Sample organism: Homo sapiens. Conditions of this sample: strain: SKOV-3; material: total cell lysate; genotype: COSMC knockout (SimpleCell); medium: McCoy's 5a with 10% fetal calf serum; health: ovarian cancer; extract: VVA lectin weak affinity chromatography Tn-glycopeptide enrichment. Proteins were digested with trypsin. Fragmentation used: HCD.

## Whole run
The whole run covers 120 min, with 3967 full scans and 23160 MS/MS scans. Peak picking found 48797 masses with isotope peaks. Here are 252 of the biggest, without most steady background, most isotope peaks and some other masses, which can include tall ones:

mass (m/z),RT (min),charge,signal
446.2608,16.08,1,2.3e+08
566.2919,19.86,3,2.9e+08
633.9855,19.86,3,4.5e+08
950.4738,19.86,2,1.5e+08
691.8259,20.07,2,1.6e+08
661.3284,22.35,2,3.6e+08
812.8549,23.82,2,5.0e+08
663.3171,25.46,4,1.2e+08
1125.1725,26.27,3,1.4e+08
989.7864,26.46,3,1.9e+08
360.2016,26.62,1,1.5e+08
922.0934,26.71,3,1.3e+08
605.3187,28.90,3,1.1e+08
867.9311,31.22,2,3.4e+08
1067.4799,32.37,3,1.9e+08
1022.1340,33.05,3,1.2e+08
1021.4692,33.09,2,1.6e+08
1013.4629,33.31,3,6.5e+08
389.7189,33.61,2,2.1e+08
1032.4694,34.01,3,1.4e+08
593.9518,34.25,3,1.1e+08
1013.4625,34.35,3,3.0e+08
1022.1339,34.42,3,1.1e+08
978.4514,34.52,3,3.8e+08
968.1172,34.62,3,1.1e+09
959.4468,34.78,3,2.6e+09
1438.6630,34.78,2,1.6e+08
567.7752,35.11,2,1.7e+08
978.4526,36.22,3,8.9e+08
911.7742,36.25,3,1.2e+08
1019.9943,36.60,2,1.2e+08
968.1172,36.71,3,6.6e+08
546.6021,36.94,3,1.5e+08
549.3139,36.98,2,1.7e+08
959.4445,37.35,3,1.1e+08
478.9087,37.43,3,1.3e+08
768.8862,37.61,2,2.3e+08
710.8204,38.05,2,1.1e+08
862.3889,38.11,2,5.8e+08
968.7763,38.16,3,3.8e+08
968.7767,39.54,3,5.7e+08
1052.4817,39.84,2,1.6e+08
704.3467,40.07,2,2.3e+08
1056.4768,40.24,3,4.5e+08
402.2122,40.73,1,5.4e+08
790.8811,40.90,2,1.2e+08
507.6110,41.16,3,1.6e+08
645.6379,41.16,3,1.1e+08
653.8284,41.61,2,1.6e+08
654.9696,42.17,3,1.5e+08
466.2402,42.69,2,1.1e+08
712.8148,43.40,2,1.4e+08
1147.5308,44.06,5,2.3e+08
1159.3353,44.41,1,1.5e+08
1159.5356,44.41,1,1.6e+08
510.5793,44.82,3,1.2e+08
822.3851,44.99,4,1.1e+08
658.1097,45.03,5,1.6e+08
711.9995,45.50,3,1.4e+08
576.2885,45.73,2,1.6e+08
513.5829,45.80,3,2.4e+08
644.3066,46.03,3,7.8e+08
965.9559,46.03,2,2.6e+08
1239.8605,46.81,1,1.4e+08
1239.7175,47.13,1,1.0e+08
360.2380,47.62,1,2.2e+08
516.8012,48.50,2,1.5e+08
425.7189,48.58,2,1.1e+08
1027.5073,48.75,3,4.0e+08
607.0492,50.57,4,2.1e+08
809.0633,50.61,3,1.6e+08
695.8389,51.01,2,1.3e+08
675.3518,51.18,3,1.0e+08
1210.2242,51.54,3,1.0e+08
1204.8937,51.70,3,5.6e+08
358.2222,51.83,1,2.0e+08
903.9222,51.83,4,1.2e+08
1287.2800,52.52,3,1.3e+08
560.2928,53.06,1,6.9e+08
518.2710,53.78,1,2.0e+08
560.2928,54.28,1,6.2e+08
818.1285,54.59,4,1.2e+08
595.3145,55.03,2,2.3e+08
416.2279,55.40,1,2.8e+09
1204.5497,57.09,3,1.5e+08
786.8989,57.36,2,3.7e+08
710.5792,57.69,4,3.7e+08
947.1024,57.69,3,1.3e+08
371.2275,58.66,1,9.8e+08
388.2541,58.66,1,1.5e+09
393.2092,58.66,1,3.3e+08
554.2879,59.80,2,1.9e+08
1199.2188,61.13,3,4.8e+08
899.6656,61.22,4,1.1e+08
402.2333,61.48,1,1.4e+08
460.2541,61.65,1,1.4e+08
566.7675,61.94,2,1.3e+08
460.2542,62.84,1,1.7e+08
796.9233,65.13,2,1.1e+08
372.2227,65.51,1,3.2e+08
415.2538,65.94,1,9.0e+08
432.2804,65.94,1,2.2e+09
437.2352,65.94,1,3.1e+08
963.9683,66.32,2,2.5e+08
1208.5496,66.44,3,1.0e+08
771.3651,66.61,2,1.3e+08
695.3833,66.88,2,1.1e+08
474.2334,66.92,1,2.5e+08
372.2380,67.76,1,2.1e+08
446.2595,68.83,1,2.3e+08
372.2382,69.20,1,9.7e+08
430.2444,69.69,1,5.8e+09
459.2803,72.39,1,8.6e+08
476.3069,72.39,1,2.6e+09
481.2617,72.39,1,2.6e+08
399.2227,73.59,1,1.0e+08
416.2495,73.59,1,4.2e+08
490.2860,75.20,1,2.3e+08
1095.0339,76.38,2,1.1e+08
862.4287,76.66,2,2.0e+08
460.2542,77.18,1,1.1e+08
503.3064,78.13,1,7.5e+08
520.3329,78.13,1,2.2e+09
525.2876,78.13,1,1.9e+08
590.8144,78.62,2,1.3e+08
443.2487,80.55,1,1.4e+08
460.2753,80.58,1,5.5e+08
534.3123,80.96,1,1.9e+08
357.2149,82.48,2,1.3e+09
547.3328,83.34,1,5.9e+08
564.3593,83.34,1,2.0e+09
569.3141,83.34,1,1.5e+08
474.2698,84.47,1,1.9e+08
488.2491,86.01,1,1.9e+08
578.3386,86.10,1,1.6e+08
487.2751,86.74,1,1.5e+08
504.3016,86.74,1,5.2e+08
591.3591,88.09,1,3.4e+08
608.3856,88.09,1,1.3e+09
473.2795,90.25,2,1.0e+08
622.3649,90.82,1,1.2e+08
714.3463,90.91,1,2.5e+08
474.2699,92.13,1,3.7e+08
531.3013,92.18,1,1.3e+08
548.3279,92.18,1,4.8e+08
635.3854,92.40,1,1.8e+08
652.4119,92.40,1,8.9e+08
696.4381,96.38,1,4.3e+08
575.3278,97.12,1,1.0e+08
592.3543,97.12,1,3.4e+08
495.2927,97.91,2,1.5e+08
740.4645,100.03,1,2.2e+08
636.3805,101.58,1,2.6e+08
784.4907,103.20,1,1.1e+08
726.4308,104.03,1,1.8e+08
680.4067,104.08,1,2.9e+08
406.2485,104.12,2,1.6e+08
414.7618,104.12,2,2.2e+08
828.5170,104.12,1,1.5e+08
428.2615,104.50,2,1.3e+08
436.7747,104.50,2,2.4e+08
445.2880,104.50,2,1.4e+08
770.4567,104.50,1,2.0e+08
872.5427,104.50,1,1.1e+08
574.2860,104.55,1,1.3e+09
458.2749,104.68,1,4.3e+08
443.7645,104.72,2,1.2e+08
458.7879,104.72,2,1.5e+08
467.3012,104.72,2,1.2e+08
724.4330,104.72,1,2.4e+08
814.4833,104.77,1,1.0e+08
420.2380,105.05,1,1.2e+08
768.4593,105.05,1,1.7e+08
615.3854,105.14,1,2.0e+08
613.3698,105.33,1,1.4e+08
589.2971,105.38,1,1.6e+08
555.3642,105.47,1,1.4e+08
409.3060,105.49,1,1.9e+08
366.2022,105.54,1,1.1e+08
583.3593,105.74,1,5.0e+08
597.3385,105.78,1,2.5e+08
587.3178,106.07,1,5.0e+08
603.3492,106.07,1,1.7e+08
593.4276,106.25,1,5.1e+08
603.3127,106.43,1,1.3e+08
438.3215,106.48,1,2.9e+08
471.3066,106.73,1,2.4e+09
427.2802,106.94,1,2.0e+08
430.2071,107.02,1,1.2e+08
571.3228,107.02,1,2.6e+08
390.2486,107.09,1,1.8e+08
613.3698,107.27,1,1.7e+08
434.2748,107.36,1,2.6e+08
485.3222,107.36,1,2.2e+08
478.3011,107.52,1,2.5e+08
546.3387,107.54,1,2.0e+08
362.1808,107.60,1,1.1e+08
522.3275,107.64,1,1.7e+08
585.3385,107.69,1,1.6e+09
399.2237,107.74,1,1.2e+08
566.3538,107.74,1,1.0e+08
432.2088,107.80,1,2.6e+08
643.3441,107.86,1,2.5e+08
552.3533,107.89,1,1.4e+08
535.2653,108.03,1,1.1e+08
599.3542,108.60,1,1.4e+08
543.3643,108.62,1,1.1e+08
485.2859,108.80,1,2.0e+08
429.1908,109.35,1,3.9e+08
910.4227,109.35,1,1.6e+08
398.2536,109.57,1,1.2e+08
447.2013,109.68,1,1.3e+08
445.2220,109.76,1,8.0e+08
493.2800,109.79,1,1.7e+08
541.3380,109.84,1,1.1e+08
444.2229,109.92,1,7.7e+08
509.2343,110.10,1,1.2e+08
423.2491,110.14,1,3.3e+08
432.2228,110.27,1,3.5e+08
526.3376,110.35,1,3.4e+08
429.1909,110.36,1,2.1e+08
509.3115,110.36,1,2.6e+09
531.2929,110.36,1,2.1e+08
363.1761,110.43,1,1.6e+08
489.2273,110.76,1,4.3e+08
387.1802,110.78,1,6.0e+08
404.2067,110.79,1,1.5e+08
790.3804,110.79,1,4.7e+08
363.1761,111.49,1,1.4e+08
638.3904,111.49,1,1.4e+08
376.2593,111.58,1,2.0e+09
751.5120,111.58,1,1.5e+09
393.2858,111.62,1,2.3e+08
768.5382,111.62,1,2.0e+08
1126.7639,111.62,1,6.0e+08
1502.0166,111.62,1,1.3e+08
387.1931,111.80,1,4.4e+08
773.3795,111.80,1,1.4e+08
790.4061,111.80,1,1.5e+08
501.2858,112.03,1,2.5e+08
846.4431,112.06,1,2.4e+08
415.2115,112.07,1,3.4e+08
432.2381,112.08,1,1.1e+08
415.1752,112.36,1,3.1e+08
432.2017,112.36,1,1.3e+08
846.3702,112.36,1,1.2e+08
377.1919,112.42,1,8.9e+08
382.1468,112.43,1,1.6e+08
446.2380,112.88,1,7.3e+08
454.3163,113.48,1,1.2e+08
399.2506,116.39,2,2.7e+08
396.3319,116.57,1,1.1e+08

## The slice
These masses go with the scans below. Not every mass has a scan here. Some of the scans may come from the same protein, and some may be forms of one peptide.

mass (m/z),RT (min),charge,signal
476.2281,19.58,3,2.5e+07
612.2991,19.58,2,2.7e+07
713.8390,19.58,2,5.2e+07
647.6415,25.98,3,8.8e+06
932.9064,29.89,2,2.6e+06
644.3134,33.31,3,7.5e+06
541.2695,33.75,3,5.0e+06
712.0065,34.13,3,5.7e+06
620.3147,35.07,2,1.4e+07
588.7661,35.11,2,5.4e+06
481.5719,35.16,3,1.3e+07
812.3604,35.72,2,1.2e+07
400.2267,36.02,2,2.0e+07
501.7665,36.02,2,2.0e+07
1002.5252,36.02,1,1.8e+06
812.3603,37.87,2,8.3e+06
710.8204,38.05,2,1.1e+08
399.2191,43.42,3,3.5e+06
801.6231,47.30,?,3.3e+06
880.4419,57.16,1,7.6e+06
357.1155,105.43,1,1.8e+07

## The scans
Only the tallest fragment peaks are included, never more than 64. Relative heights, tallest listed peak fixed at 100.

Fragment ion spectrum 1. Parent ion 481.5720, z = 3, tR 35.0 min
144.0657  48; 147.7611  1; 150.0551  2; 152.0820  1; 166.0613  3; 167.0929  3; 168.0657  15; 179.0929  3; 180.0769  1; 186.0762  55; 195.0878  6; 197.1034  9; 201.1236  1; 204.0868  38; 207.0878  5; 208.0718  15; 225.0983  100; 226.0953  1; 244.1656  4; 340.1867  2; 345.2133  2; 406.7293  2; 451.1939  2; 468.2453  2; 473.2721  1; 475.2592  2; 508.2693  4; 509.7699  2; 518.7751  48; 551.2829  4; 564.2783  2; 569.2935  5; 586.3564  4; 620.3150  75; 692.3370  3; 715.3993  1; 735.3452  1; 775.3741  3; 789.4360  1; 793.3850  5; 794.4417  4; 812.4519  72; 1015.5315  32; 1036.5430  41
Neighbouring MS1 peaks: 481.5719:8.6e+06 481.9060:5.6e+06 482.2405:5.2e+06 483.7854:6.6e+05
Ranked matches: no reliable match

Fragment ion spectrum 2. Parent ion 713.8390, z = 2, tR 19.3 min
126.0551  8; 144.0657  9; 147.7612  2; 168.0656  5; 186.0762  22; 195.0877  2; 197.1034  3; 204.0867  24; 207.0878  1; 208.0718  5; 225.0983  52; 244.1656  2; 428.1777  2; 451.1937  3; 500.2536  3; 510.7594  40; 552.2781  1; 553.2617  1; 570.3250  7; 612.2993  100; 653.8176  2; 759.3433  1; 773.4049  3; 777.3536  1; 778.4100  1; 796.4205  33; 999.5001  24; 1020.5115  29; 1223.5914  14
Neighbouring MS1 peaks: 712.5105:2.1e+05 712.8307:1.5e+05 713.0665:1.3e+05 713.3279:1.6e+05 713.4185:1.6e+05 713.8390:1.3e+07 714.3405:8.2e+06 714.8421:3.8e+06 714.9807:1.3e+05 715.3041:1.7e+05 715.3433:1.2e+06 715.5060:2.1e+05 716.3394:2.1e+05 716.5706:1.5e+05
Ranked matches: unassigned

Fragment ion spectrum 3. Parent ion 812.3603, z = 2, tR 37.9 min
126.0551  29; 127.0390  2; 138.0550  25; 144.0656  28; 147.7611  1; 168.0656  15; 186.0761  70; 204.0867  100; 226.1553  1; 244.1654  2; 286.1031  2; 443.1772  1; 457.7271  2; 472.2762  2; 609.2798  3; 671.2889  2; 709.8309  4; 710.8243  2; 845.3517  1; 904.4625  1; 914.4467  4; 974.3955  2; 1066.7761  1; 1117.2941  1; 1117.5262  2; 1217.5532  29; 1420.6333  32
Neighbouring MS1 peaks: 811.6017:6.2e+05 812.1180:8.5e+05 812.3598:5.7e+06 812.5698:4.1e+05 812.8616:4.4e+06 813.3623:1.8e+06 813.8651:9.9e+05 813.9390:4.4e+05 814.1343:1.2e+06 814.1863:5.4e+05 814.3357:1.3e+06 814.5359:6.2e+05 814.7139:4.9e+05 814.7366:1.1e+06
Ranked matches:
* SSEPTEDVEPK and O-linked sugar of composition HexNAc2 (+406.159 Da), position not fixed by the fragments (90%)
From: Trans-Golgi network integral membrane protein 2 (TGOLN2, O43493)
Peak assignments:
ox HexNAc	204.0867
ox HexNAc-H2O	186.0761
Y1	1420.6333
Y0	1217.5532
ox HexNAc fragment	144.0656
ox HexNAc fragment	138.0550
ox HexNAc-2H2O	168.0656
y8	914.4467
Y0^2	609.2798
b9	974.3955
y8^2	457.7271
Y1^2	710.8243
y2	244.1654
y4	472.2762
int. PTEDVE	671.2889
b3-H2O	286.1031
int. PTED	443.1772
y2-H2O	226.1553
b8	845.3517

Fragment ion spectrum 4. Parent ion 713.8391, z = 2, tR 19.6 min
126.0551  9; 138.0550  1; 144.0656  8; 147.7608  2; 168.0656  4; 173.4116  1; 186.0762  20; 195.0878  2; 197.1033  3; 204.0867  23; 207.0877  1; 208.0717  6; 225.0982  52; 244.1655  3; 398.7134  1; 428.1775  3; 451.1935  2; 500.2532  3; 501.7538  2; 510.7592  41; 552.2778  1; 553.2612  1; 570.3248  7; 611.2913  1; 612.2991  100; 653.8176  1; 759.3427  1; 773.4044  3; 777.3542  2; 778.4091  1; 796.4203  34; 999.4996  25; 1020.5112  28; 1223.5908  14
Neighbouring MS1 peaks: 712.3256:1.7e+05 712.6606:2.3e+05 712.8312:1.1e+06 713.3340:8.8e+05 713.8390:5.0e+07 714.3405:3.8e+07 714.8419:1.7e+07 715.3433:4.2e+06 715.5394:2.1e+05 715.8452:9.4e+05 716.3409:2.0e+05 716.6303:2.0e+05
Ranked matches: no reliable match

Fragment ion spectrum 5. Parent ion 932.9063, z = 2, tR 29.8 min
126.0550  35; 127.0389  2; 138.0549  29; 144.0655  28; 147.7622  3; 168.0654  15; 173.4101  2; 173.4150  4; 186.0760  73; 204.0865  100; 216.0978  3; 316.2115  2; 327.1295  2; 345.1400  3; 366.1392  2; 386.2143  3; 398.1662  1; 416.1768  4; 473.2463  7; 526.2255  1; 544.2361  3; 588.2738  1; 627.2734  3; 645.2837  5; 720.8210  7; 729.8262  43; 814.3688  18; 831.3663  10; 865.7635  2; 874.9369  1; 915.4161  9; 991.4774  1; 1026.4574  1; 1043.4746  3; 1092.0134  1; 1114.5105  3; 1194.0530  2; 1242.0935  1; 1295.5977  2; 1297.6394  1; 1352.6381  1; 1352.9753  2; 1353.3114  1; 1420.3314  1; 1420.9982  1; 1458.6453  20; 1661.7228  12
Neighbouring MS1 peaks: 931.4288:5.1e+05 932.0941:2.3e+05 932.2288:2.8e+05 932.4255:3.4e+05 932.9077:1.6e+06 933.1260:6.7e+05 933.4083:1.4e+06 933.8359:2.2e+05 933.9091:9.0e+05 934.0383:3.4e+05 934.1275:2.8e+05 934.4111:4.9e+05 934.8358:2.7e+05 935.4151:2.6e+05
Ranked matches:
* SGAEAQTPEDS(hexnac)PN(hexnac)R (30%)
* SGAEAQT(hexnac)PEDS(hexnac)PNR (5%)
Too few site-determining ions to place the modification firmly.
From: Trans-Golgi network integral membrane protein 2 (TGOLN2, O43493), if the peptide is right
Peak assignments for the first candidate:
b7	645.2837
b5	416.1768
b6	544.2361
b4	345.1400
b7-H2O	627.2734
b3	216.0978
b4-H2O	327.1295
b6-H2O	526.2255
b5-H2O	398.1662

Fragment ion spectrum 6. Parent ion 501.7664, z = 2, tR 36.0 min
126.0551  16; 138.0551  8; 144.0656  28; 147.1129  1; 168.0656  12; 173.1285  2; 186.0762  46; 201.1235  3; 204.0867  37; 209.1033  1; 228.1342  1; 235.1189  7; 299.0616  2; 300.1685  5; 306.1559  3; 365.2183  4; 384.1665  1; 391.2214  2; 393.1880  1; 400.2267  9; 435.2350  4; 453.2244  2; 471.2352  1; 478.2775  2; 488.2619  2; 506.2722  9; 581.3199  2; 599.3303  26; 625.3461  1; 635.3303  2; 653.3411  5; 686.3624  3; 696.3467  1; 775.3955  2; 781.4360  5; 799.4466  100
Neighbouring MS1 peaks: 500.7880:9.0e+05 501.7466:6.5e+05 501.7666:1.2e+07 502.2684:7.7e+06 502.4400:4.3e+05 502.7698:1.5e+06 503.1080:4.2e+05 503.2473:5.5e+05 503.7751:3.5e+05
Ranked matches:
* LS(O-HexNAc1)PHAFK (90%)
From: Trans-Golgi network integral membrane protein 2 (TGOLN2, O43493)
Peak assignments:
Y0	799.4466
ox HexNAc-H2O	186.0762
ox HexNAc	204.0867
ox HexNAc fragment	144.0656
y5	599.3303
ox HexNAc-2H2O	168.0656
Y0^2	400.2267
b5	506.2722
ox HexNAc fragment	138.0551
int. PH	235.1189
b6	653.3411
y5^2	300.1685
y3	365.2183
b4	435.2350
b2	201.1235
int. PHA	306.1559
y6	686.3624
b5-H2O	488.2619
a2	173.1285
int. PHAF	453.2244
a5	478.2775
b6-H2O	635.3303
a6	625.3461
int. HA	209.1033
y1	147.1129
int. SPHA	393.1880

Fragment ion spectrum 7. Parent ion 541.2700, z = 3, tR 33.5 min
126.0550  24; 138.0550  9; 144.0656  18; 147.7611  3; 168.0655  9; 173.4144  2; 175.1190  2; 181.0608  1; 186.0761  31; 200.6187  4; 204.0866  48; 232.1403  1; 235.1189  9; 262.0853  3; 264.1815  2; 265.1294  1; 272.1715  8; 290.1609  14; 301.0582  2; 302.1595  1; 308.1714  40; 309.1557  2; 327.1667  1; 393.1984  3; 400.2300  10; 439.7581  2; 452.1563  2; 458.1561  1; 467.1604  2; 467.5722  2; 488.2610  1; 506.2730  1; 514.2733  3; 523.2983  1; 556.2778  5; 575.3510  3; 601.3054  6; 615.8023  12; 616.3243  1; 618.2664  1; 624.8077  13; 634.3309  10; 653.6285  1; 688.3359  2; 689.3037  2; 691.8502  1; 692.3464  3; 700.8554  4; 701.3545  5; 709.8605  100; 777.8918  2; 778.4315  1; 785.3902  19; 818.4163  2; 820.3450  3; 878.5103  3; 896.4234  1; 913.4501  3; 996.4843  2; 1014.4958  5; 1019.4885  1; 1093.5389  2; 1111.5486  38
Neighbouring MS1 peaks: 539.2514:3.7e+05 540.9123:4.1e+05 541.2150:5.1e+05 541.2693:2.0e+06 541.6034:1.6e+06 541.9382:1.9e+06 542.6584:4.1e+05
Ranked matches:
* AVHPTQPSSNPAGR plus O-linked sugar of composition HexNAc1 (+203.079 Da), site not determined (90%)
From: Thrombospondin type-1 domain-containing protein 7A (THSD7A, Q9UPZ6)
Peak assignments:
Y0^2	709.8605
ox HexNAc	204.0866
b3	308.1714
y11	1111.5486
ox HexNAc-H2O	186.0761
y8	785.3902
ox HexNAc fragment	144.0656
b3-H2O	290.1609
y12^2	624.8077
y12-H2O^2	615.8023
y4	400.2300
b6	634.3309
ox HexNAc fragment	138.0550
ox HexNAc-2H2O	168.0655
int. HP	235.1189
y6	601.3054
y10	1014.4958
y11^2	556.2778
y4^2	200.6187
y9	913.4501
y8^2	393.1984
y5	514.2733
y11-H2O	1093.5389
y10-H2O	996.4843
y7	688.3359
b6-NH3^2	309.1557
y1	175.1190
b8	818.4163
int. PTQ	327.1667
b10	1019.4885
b6-H2O	616.3243
y2	232.1403
y9-NH3	896.4234
b5	506.2730
b5-H2O	488.2610

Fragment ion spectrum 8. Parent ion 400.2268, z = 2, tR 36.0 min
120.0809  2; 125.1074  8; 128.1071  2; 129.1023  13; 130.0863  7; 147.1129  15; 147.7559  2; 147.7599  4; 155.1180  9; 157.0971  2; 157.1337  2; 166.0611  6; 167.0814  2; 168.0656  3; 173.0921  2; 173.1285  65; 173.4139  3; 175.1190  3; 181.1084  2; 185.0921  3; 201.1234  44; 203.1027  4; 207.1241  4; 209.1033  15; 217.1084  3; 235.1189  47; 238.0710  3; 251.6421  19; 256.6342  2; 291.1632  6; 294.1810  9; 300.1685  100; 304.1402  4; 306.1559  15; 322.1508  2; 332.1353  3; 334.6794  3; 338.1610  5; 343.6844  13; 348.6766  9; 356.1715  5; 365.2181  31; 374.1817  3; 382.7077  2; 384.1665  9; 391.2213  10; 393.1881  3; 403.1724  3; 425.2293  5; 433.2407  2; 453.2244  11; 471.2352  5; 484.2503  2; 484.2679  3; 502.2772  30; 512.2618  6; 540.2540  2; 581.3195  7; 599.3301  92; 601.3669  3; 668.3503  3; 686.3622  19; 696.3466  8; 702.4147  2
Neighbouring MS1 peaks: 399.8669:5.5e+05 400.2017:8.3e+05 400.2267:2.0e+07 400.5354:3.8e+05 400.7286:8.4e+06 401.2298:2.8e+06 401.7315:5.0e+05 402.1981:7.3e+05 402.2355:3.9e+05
Ranked matches:
* LSPHAFK (99%)
From: Trans-Golgi network integral membrane protein 2 (TGOLN2, O43493)
Peak assignments:
y5^2	300.1685
y5	599.3301
a2	173.1285
int. PH	235.1189
b2	201.1234
y3	365.2181
y4	502.2772
y4^2	251.6421
y6	686.3622
int. PHA	306.1559
y1	147.1129
int. HA	209.1033
y1-H2O	129.1023
y6^2	343.6844
int. PHAF	453.2244
parent-H2O^2	391.2213
y2	294.1810
y1-NH3	130.0863
int. HAF	356.1715
int. SPH-H2O	304.1402
int. PH-CO	207.1241
int. SP	185.0921
int. SPHA	393.1881
y4-H2O	484.2679
y6-H2O^2	334.6794
y6-H2O	668.3503
int. SPH	322.1508
int. SP-CO	157.0971
int. SP-H2O	167.0814
int. HA-CO	181.1084
imm. F	120.0809

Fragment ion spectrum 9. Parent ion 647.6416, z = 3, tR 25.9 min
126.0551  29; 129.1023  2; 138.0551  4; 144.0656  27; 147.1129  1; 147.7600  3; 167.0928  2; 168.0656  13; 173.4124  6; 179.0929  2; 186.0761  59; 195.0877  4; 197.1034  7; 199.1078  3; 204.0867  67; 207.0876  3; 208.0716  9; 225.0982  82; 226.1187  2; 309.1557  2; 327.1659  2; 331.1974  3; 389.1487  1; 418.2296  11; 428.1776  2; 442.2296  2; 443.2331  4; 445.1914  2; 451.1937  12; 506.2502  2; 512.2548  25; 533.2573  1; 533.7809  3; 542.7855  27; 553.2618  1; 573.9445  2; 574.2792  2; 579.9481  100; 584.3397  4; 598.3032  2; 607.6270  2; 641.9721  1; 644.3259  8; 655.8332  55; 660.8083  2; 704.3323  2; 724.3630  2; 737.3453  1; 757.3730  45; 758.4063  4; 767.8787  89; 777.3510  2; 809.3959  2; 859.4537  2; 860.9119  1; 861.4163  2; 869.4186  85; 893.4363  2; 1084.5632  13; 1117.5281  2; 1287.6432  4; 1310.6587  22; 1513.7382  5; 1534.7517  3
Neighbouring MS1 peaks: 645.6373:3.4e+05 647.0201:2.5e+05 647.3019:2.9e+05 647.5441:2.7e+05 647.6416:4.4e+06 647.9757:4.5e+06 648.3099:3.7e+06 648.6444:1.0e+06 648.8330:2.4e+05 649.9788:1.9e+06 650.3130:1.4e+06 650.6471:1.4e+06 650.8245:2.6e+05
Ranked matches: unidentified

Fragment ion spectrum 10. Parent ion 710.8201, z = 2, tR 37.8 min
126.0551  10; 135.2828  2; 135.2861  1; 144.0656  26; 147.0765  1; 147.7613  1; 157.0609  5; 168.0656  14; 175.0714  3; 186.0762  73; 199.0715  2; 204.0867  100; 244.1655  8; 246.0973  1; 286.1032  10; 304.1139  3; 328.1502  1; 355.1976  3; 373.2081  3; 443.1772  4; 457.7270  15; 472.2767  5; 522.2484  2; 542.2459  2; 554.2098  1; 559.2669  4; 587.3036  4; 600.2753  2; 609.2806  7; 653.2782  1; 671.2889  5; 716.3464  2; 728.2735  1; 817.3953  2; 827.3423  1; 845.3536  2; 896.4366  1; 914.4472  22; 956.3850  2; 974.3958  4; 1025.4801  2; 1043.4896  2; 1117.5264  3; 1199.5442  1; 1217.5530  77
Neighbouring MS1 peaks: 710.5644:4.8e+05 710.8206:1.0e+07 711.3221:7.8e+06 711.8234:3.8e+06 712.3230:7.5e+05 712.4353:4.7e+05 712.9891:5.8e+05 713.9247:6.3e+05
Ranked matches:
* SS(hexnac)EPTEDVEPK (25%)
* S(hexnac)SEPTEDVEPK (15%)
Too few site-determining ions to place the modification firmly.
From: Trans-Golgi network integral membrane protein 2 (TGOLN2, O43493), if the peptide is right
Peak assignments for the first candidate:
y8	914.4472
y8^2	457.7270
y2	244.1655
y4	472.2767
y5	587.3036
y3-H2O	355.1976
y3	373.2081
y6	716.3464
y9	1043.4896
y7	817.3953
y9-H2O	1025.4801
y9^2	522.2484
y8-H2O	896.4366

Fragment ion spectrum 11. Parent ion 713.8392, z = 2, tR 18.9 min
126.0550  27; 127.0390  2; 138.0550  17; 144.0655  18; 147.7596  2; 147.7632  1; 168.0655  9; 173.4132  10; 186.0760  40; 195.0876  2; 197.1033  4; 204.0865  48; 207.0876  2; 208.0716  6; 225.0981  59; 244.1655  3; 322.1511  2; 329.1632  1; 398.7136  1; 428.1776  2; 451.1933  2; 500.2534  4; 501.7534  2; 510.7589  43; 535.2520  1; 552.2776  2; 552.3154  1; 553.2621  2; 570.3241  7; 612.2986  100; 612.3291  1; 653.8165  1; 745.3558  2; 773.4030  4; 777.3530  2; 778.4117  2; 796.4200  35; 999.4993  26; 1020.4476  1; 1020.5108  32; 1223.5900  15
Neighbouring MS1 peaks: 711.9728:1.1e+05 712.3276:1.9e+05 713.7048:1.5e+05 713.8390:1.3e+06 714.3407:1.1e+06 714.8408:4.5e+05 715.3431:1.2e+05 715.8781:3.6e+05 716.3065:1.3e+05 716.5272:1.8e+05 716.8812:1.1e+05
Ranked matches:
* SHPEPQTPK + O-linked sugar of composition HexNAc2 (+406.159 Da) (site open) (90%)
From: Trans-Golgi network integral membrane protein 2 (TGOLN2, O43493)
Peak assignments:
Y1^2	612.2986
b2	225.0981
ox HexNAc	204.0865
Y0^2	510.7589
ox HexNAc-H2O	186.0760
y7	796.4200
Y0	1020.5108
ox HexNAc fragment	144.0655
ox HexNAc fragment	138.0550
Y1	1223.5900
ox HexNAc-2H2O	168.0655
y5	570.3241
a2	197.1033
y2	244.1655
b4	451.1933
int. PEPQT	553.2621
b2-H2O	207.0876
y7-H2O	778.4117
b3	322.1511
b7	777.3530
y5-H2O	552.3154
y7^2	398.7136

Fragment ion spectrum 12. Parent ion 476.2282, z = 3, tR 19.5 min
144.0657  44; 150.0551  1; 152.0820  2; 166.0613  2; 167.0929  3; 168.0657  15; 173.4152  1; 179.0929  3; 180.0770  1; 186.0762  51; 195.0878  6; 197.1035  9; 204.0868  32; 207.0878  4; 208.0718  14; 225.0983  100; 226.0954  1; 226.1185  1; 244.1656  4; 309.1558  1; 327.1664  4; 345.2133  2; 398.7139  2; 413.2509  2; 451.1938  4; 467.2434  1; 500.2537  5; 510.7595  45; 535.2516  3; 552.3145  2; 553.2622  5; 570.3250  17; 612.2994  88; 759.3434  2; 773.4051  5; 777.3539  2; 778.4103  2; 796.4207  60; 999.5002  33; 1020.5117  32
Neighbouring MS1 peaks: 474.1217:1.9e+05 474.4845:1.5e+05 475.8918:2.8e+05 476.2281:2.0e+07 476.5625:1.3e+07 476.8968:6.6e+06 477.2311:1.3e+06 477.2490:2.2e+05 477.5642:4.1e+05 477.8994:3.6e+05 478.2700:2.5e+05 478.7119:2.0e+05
Ranked matches: not identified

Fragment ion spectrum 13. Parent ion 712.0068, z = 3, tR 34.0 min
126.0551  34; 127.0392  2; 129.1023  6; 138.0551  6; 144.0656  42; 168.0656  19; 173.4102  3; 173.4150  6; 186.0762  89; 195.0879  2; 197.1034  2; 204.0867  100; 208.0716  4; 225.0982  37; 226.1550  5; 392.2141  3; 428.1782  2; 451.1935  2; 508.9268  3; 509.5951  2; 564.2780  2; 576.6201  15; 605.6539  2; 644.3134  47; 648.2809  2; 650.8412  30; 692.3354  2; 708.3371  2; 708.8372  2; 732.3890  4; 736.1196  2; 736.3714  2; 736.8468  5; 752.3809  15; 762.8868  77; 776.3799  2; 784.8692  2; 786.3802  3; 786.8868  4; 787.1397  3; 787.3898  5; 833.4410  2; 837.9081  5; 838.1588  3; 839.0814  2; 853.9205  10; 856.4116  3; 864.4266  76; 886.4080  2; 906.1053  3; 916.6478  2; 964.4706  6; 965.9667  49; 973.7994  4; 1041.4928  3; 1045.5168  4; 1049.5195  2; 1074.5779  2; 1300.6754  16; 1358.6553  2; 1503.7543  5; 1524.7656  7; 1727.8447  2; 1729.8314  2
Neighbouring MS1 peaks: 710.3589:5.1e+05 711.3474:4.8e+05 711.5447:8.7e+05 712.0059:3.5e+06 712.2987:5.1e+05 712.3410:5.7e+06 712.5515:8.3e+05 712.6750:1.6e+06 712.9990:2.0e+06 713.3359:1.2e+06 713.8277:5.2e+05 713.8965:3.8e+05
Ranked matches:
* SHPELQTPKDSTGK with O-linked sugar of composition HexNAc3 (+609.238 Da) (unlocalised) (90%)
From: Trans-Golgi network integral membrane protein 2 (TGOLN2, O43493)
Peak assignments:
ox HexNAc	204.0867
ox HexNAc-H2O	186.0762
Y0^2	762.8868
Y1^2	864.4266
ox HexNAc fragment	144.0656
b2	225.0982
y12^2	650.8412
ox HexNAc-2H2O	168.0656
y12	1300.6754
Y1^3	576.6201
Y0	1524.7656
ox HexNAc fragment	138.0551
y1-H2O	129.1023
int. PK	226.1550
y7	732.3890
y4	392.2141
Y0^3	508.9268
a2	197.1034
b4	451.1935
y8	833.4410
b5	564.2780
Y1	1727.8447
b6	692.3354
y10	1074.5779

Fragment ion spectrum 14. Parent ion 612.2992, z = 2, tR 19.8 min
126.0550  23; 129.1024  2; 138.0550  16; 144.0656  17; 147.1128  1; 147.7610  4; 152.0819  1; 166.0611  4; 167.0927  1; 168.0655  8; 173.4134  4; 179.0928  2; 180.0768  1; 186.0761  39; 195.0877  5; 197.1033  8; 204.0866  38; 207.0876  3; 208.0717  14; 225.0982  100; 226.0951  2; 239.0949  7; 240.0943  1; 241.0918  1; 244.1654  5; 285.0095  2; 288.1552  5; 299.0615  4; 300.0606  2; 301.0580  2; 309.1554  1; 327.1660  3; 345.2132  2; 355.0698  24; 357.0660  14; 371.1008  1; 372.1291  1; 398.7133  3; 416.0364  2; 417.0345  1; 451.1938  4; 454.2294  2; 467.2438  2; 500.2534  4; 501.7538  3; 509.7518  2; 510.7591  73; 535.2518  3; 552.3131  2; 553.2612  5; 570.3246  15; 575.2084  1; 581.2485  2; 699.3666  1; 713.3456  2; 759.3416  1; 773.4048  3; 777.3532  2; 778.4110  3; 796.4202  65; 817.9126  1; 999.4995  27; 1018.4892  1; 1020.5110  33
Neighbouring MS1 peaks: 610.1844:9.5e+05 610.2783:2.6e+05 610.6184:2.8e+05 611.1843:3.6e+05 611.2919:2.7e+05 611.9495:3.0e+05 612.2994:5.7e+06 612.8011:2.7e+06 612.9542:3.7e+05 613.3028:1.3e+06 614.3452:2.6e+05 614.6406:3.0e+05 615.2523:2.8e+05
Ranked matches:
* SHPEPQTPK and O-linked sugar of composition HexNAc1 (+203.079 Da), position not fixed by the fragments (90%)
From: Trans-Golgi network integral membrane protein 2 (TGOLN2, O43493)
Peak assignments:
b2	225.0982
Y0^2	510.7591
y7	796.4202
ox HexNAc-H2O	186.0761
ox HexNAc	204.0866
Y0	1020.5110
ox HexNAc fragment	144.0656
ox HexNAc fragment	138.0550
y5	570.3246
ox HexNAc-2H2O	168.0655
a2	197.1033
y2	244.1654
int. PEPQT	553.2612
b4	451.1938
int. PQT	327.1660
b2-H2O	207.0876
y7^2	398.7133
y7-H2O	778.4110
y1-H2O	129.1024
y5-H2O	552.3131
y3	345.2132
y8^2	467.2438
b7	777.3532
b7-H2O	759.3416
int. PQT-H2O	309.1554
y1	147.1128
y6	699.3666

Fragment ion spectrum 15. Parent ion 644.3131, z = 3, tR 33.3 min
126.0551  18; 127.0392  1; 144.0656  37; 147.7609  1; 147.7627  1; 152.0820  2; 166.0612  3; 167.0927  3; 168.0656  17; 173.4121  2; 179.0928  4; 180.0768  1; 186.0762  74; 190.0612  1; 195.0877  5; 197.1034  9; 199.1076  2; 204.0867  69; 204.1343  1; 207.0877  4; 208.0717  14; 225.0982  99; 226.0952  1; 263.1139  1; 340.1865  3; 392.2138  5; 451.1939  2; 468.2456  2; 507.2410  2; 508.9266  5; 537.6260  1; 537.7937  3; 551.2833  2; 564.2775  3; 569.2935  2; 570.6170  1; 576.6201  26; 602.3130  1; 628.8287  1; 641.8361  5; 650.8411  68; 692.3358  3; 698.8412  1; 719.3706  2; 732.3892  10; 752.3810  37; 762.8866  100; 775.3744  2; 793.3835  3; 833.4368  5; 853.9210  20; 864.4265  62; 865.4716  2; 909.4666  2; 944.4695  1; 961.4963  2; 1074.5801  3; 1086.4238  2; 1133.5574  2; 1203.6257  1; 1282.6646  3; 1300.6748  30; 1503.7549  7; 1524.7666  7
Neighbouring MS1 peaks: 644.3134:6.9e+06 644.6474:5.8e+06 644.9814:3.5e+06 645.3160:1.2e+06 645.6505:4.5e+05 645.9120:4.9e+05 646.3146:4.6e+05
Ranked matches: unknown

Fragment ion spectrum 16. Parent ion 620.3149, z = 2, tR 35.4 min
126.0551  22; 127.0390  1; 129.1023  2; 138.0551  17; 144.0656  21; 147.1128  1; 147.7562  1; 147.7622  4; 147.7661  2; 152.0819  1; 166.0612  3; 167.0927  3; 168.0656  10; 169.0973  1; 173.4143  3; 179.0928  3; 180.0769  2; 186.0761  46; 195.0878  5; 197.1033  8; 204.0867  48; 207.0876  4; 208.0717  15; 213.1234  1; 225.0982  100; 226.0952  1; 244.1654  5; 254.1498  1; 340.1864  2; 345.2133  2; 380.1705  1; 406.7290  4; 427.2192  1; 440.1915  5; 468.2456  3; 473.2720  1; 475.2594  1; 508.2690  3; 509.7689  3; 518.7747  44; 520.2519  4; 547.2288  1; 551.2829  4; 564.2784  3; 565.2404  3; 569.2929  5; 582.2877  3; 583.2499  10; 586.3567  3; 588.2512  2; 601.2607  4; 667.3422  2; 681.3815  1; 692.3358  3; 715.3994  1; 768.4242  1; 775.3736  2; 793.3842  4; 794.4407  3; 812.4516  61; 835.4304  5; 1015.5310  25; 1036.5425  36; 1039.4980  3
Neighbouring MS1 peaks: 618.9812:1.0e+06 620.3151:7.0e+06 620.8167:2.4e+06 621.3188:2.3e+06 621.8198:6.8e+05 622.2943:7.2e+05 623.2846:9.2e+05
Ranked matches:
* SHPELQTPK + O-linked sugar of composition HexNAc1 (+203.079 Da) (site open) (90%)
From: Trans-Golgi network integral membrane protein 2 (TGOLN2, O43493)
Peak assignments:
b2	225.0982
y7	812.4516
ox HexNAc	204.0867
ox HexNAc-H2O	186.0761
Y0^2	518.7747
Y0	1036.5425
ox HexNAc fragment	144.0656
ox HexNAc fragment	138.0551
ox HexNAc-2H2O	168.0656
a2	197.1033
int. PELQT	569.2929
y2	244.1654
b2-H2O	207.0876
y7^2	406.7290
b7	793.3842
int. PELQ	468.2456
y5	586.3567
y7-H2O	794.4407
b5	564.2784
b6	692.3358
b7-H2O	775.3736
int. PEL	340.1864
y3	345.2133
y1-H2O	129.1023
y1	147.1128
y6	715.3994
y4	473.2720
y8^2	475.2594

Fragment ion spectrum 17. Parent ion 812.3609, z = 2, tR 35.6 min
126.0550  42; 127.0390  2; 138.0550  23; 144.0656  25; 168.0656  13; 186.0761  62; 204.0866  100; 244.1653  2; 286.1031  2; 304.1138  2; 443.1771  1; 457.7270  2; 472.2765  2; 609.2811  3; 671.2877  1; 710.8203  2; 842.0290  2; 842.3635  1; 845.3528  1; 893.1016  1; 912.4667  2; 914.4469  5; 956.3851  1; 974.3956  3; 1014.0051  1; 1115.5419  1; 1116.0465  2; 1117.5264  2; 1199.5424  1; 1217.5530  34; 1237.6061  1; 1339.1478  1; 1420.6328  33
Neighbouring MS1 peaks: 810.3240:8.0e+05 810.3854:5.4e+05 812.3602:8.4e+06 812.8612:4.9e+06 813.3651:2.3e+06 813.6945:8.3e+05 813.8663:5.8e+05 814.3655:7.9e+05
Ranked matches:
* SSEPTEDVEPK and O-linked sugar of composition HexNAc2 (+406.159 Da), position not fixed by the fragments (90%)
From: Trans-Golgi network integral membrane protein 2 (TGOLN2, O43493)
Peak assignments:
ox HexNAc	204.0866
ox HexNAc-H2O	186.0761
Y0	1217.5530
Y1	1420.6328
ox HexNAc fragment	144.0656
ox HexNAc fragment	138.0550
ox HexNAc-2H2O	168.0656
y8	914.4469
b9	974.3956
Y0^2	609.2811
y2	244.1653
y4	472.2765
b3-H2O	286.1031
Y1^2	710.8203
b3	304.1138
y8^2	457.7270
int. PTEDVE	671.2877
b9-H2O	956.3851
b8	845.3528
int. PTED	443.1771

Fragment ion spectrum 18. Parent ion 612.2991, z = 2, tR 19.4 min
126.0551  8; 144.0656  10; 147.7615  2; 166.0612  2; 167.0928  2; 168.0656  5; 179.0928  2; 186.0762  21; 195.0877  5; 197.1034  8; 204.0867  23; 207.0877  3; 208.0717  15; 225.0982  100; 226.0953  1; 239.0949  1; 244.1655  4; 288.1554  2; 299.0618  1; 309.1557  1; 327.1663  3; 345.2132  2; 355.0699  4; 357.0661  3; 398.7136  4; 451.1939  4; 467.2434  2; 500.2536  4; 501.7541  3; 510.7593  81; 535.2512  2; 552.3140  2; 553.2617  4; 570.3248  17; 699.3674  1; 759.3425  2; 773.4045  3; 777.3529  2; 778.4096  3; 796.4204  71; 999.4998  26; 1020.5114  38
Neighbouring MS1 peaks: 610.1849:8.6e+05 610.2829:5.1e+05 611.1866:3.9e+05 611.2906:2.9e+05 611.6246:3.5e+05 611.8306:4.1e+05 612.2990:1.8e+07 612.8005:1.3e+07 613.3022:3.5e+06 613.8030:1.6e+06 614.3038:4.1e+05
Ranked matches: no peptide assigned

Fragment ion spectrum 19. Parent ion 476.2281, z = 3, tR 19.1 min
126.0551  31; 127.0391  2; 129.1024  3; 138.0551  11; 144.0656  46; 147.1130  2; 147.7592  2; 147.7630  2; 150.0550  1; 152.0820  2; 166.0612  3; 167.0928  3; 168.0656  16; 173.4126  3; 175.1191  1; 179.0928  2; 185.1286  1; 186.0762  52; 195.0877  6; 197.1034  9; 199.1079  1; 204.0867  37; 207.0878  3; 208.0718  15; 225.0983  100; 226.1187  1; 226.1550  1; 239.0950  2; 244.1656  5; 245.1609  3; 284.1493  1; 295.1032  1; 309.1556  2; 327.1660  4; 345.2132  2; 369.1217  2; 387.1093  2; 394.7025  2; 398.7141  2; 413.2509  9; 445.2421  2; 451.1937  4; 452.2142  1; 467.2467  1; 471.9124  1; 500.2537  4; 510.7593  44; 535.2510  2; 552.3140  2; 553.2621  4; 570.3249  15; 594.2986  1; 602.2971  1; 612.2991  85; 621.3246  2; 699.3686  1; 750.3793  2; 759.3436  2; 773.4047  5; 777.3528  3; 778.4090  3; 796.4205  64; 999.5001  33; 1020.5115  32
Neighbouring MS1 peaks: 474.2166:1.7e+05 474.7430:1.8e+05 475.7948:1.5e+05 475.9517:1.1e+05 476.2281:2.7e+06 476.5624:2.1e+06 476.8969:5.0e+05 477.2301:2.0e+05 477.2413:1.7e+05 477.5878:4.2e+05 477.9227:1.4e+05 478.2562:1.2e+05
Ranked matches:
* SHPEPQTPK plus O-linked sugar of composition HexNAc2 (+406.159 Da), site not determined (90%)
From: Trans-Golgi network integral membrane protein 2 (TGOLN2, O43493)
Peak assignments:
b2	225.0983
Y1^2	612.2991
y7	796.4205
ox HexNAc-H2O	186.0762
ox HexNAc fragment	144.0656
Y0^2	510.7593
ox HexNAc	204.0867
Y0	1020.5115
ox HexNAc-2H2O	168.0656
y5	570.3249
ox HexNAc fragment	138.0551
a2	197.1034
y2	244.1656
int. PEPQT	553.2621
b4	451.1937
int. PQT	327.1660
b2-H2O	207.0878
y1-H2O	129.1024
y7-H2O	778.4090
b7	777.3528
y1	147.1130
y7^2	398.7141
int. PQT-H2O	309.1556
y3	345.2132
b7-H2O	759.3436
y5-H2O	552.3140
int. TP	199.1079
int. PQ	226.1187
y6	699.3686
y8^2	467.2467
int. PEPQ	452.2142
y2-H2O	226.1550

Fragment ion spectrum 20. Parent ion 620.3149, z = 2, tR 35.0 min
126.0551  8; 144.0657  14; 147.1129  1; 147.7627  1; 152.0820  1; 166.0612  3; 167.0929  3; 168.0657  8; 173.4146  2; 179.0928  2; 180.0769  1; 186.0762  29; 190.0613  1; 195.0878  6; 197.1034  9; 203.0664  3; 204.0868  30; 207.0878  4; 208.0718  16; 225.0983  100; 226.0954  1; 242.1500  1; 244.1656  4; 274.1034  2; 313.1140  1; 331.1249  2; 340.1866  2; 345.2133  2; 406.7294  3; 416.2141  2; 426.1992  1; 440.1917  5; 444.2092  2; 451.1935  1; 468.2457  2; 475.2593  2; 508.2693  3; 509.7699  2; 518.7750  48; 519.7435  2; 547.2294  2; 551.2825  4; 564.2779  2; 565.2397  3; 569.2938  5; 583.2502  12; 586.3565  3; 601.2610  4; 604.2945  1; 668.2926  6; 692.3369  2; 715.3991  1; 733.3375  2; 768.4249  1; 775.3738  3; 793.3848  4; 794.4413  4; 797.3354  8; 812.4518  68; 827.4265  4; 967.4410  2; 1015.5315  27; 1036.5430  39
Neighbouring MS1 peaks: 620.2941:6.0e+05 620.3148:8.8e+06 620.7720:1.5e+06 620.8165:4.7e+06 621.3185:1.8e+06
Ranked matches: unassigned

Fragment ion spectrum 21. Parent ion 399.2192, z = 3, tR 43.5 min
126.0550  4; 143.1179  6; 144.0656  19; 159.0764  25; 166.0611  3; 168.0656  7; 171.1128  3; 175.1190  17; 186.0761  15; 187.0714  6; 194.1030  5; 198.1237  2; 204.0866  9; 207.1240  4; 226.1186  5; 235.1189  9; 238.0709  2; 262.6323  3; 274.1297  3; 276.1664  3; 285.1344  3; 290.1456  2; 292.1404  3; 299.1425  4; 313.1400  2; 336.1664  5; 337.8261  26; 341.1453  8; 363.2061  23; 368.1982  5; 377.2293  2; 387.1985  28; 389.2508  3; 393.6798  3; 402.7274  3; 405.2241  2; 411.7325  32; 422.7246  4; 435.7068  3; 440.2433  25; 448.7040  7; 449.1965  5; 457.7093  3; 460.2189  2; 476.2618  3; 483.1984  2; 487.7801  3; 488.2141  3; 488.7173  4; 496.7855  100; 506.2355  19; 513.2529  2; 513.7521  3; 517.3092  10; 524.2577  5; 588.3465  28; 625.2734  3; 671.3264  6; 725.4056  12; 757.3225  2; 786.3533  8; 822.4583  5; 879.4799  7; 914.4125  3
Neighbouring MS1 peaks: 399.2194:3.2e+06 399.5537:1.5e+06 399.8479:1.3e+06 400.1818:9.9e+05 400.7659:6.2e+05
Ranked matches: no confident match

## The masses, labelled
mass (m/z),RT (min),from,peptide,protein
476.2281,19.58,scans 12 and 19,SHPEPQTPK + O-linked sugar of composition HexNAc2 (+406.159 Da) (site open),TGOLN2
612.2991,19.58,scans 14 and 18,SHPEPQTPK + O-linked sugar of composition HexNAc1 (+203.079 Da) (site open),TGOLN2
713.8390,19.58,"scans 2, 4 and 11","SHPEPQTPK plus O-linked sugar of composition HexNAc2 (+406.159 Da), site not determined",TGOLN2
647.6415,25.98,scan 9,no label,-
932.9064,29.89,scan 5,SGAEAQTPEDS(hexnac)PN(hexnac)R (only a guess),"TGOLN2, if the peptide is right"
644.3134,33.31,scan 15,no label,-
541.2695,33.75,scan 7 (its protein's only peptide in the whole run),AVHPTQPSSNPAGR with O-linked sugar of composition HexNAc1 (+203.079 Da); the site is not settled,THSD7A (rests on one peptide)
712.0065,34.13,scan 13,SHPELQTPKDSTGK + O-linked sugar of composition HexNAc3 (+609.238 Da) (site open),TGOLN2
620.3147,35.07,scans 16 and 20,SHPELQTPK with O-linked sugar of composition HexNAc1 (+203.079 Da) (unlocalised),TGOLN2
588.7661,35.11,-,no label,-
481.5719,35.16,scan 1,no label,-
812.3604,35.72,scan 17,"SSEPTEDVEPK plus O-linked sugar of composition HexNAc2 (+406.159 Da), site not determined",TGOLN2
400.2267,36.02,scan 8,LSPHAFK,TGOLN2
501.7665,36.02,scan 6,LS(O-HexNAc1)PHAFK,TGOLN2
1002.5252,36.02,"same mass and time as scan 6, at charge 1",LS(O-HexNAc1)PHAFK,TGOLN2
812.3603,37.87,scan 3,SSEPTEDVEPK + O-linked sugar of composition HexNAc2 (+406.159 Da) (site open),TGOLN2
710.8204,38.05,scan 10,SS(hexnac)EPTEDVEPK (only a guess),"TGOLN2, if the peptide is right"
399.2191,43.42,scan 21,no label,-
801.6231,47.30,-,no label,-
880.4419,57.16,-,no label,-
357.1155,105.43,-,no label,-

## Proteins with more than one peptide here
- Scans 3, 6, 8, 11, 13, 14, 16, 17 and 19: 5 peptides of Trans-Golgi network integral membrane protein 2 (TGOLN2, O43493). These scans cover residues 56-64, 126-139, 289-295 and 314-324 of its 437 residues. Scans 5 and 10 may belong here too.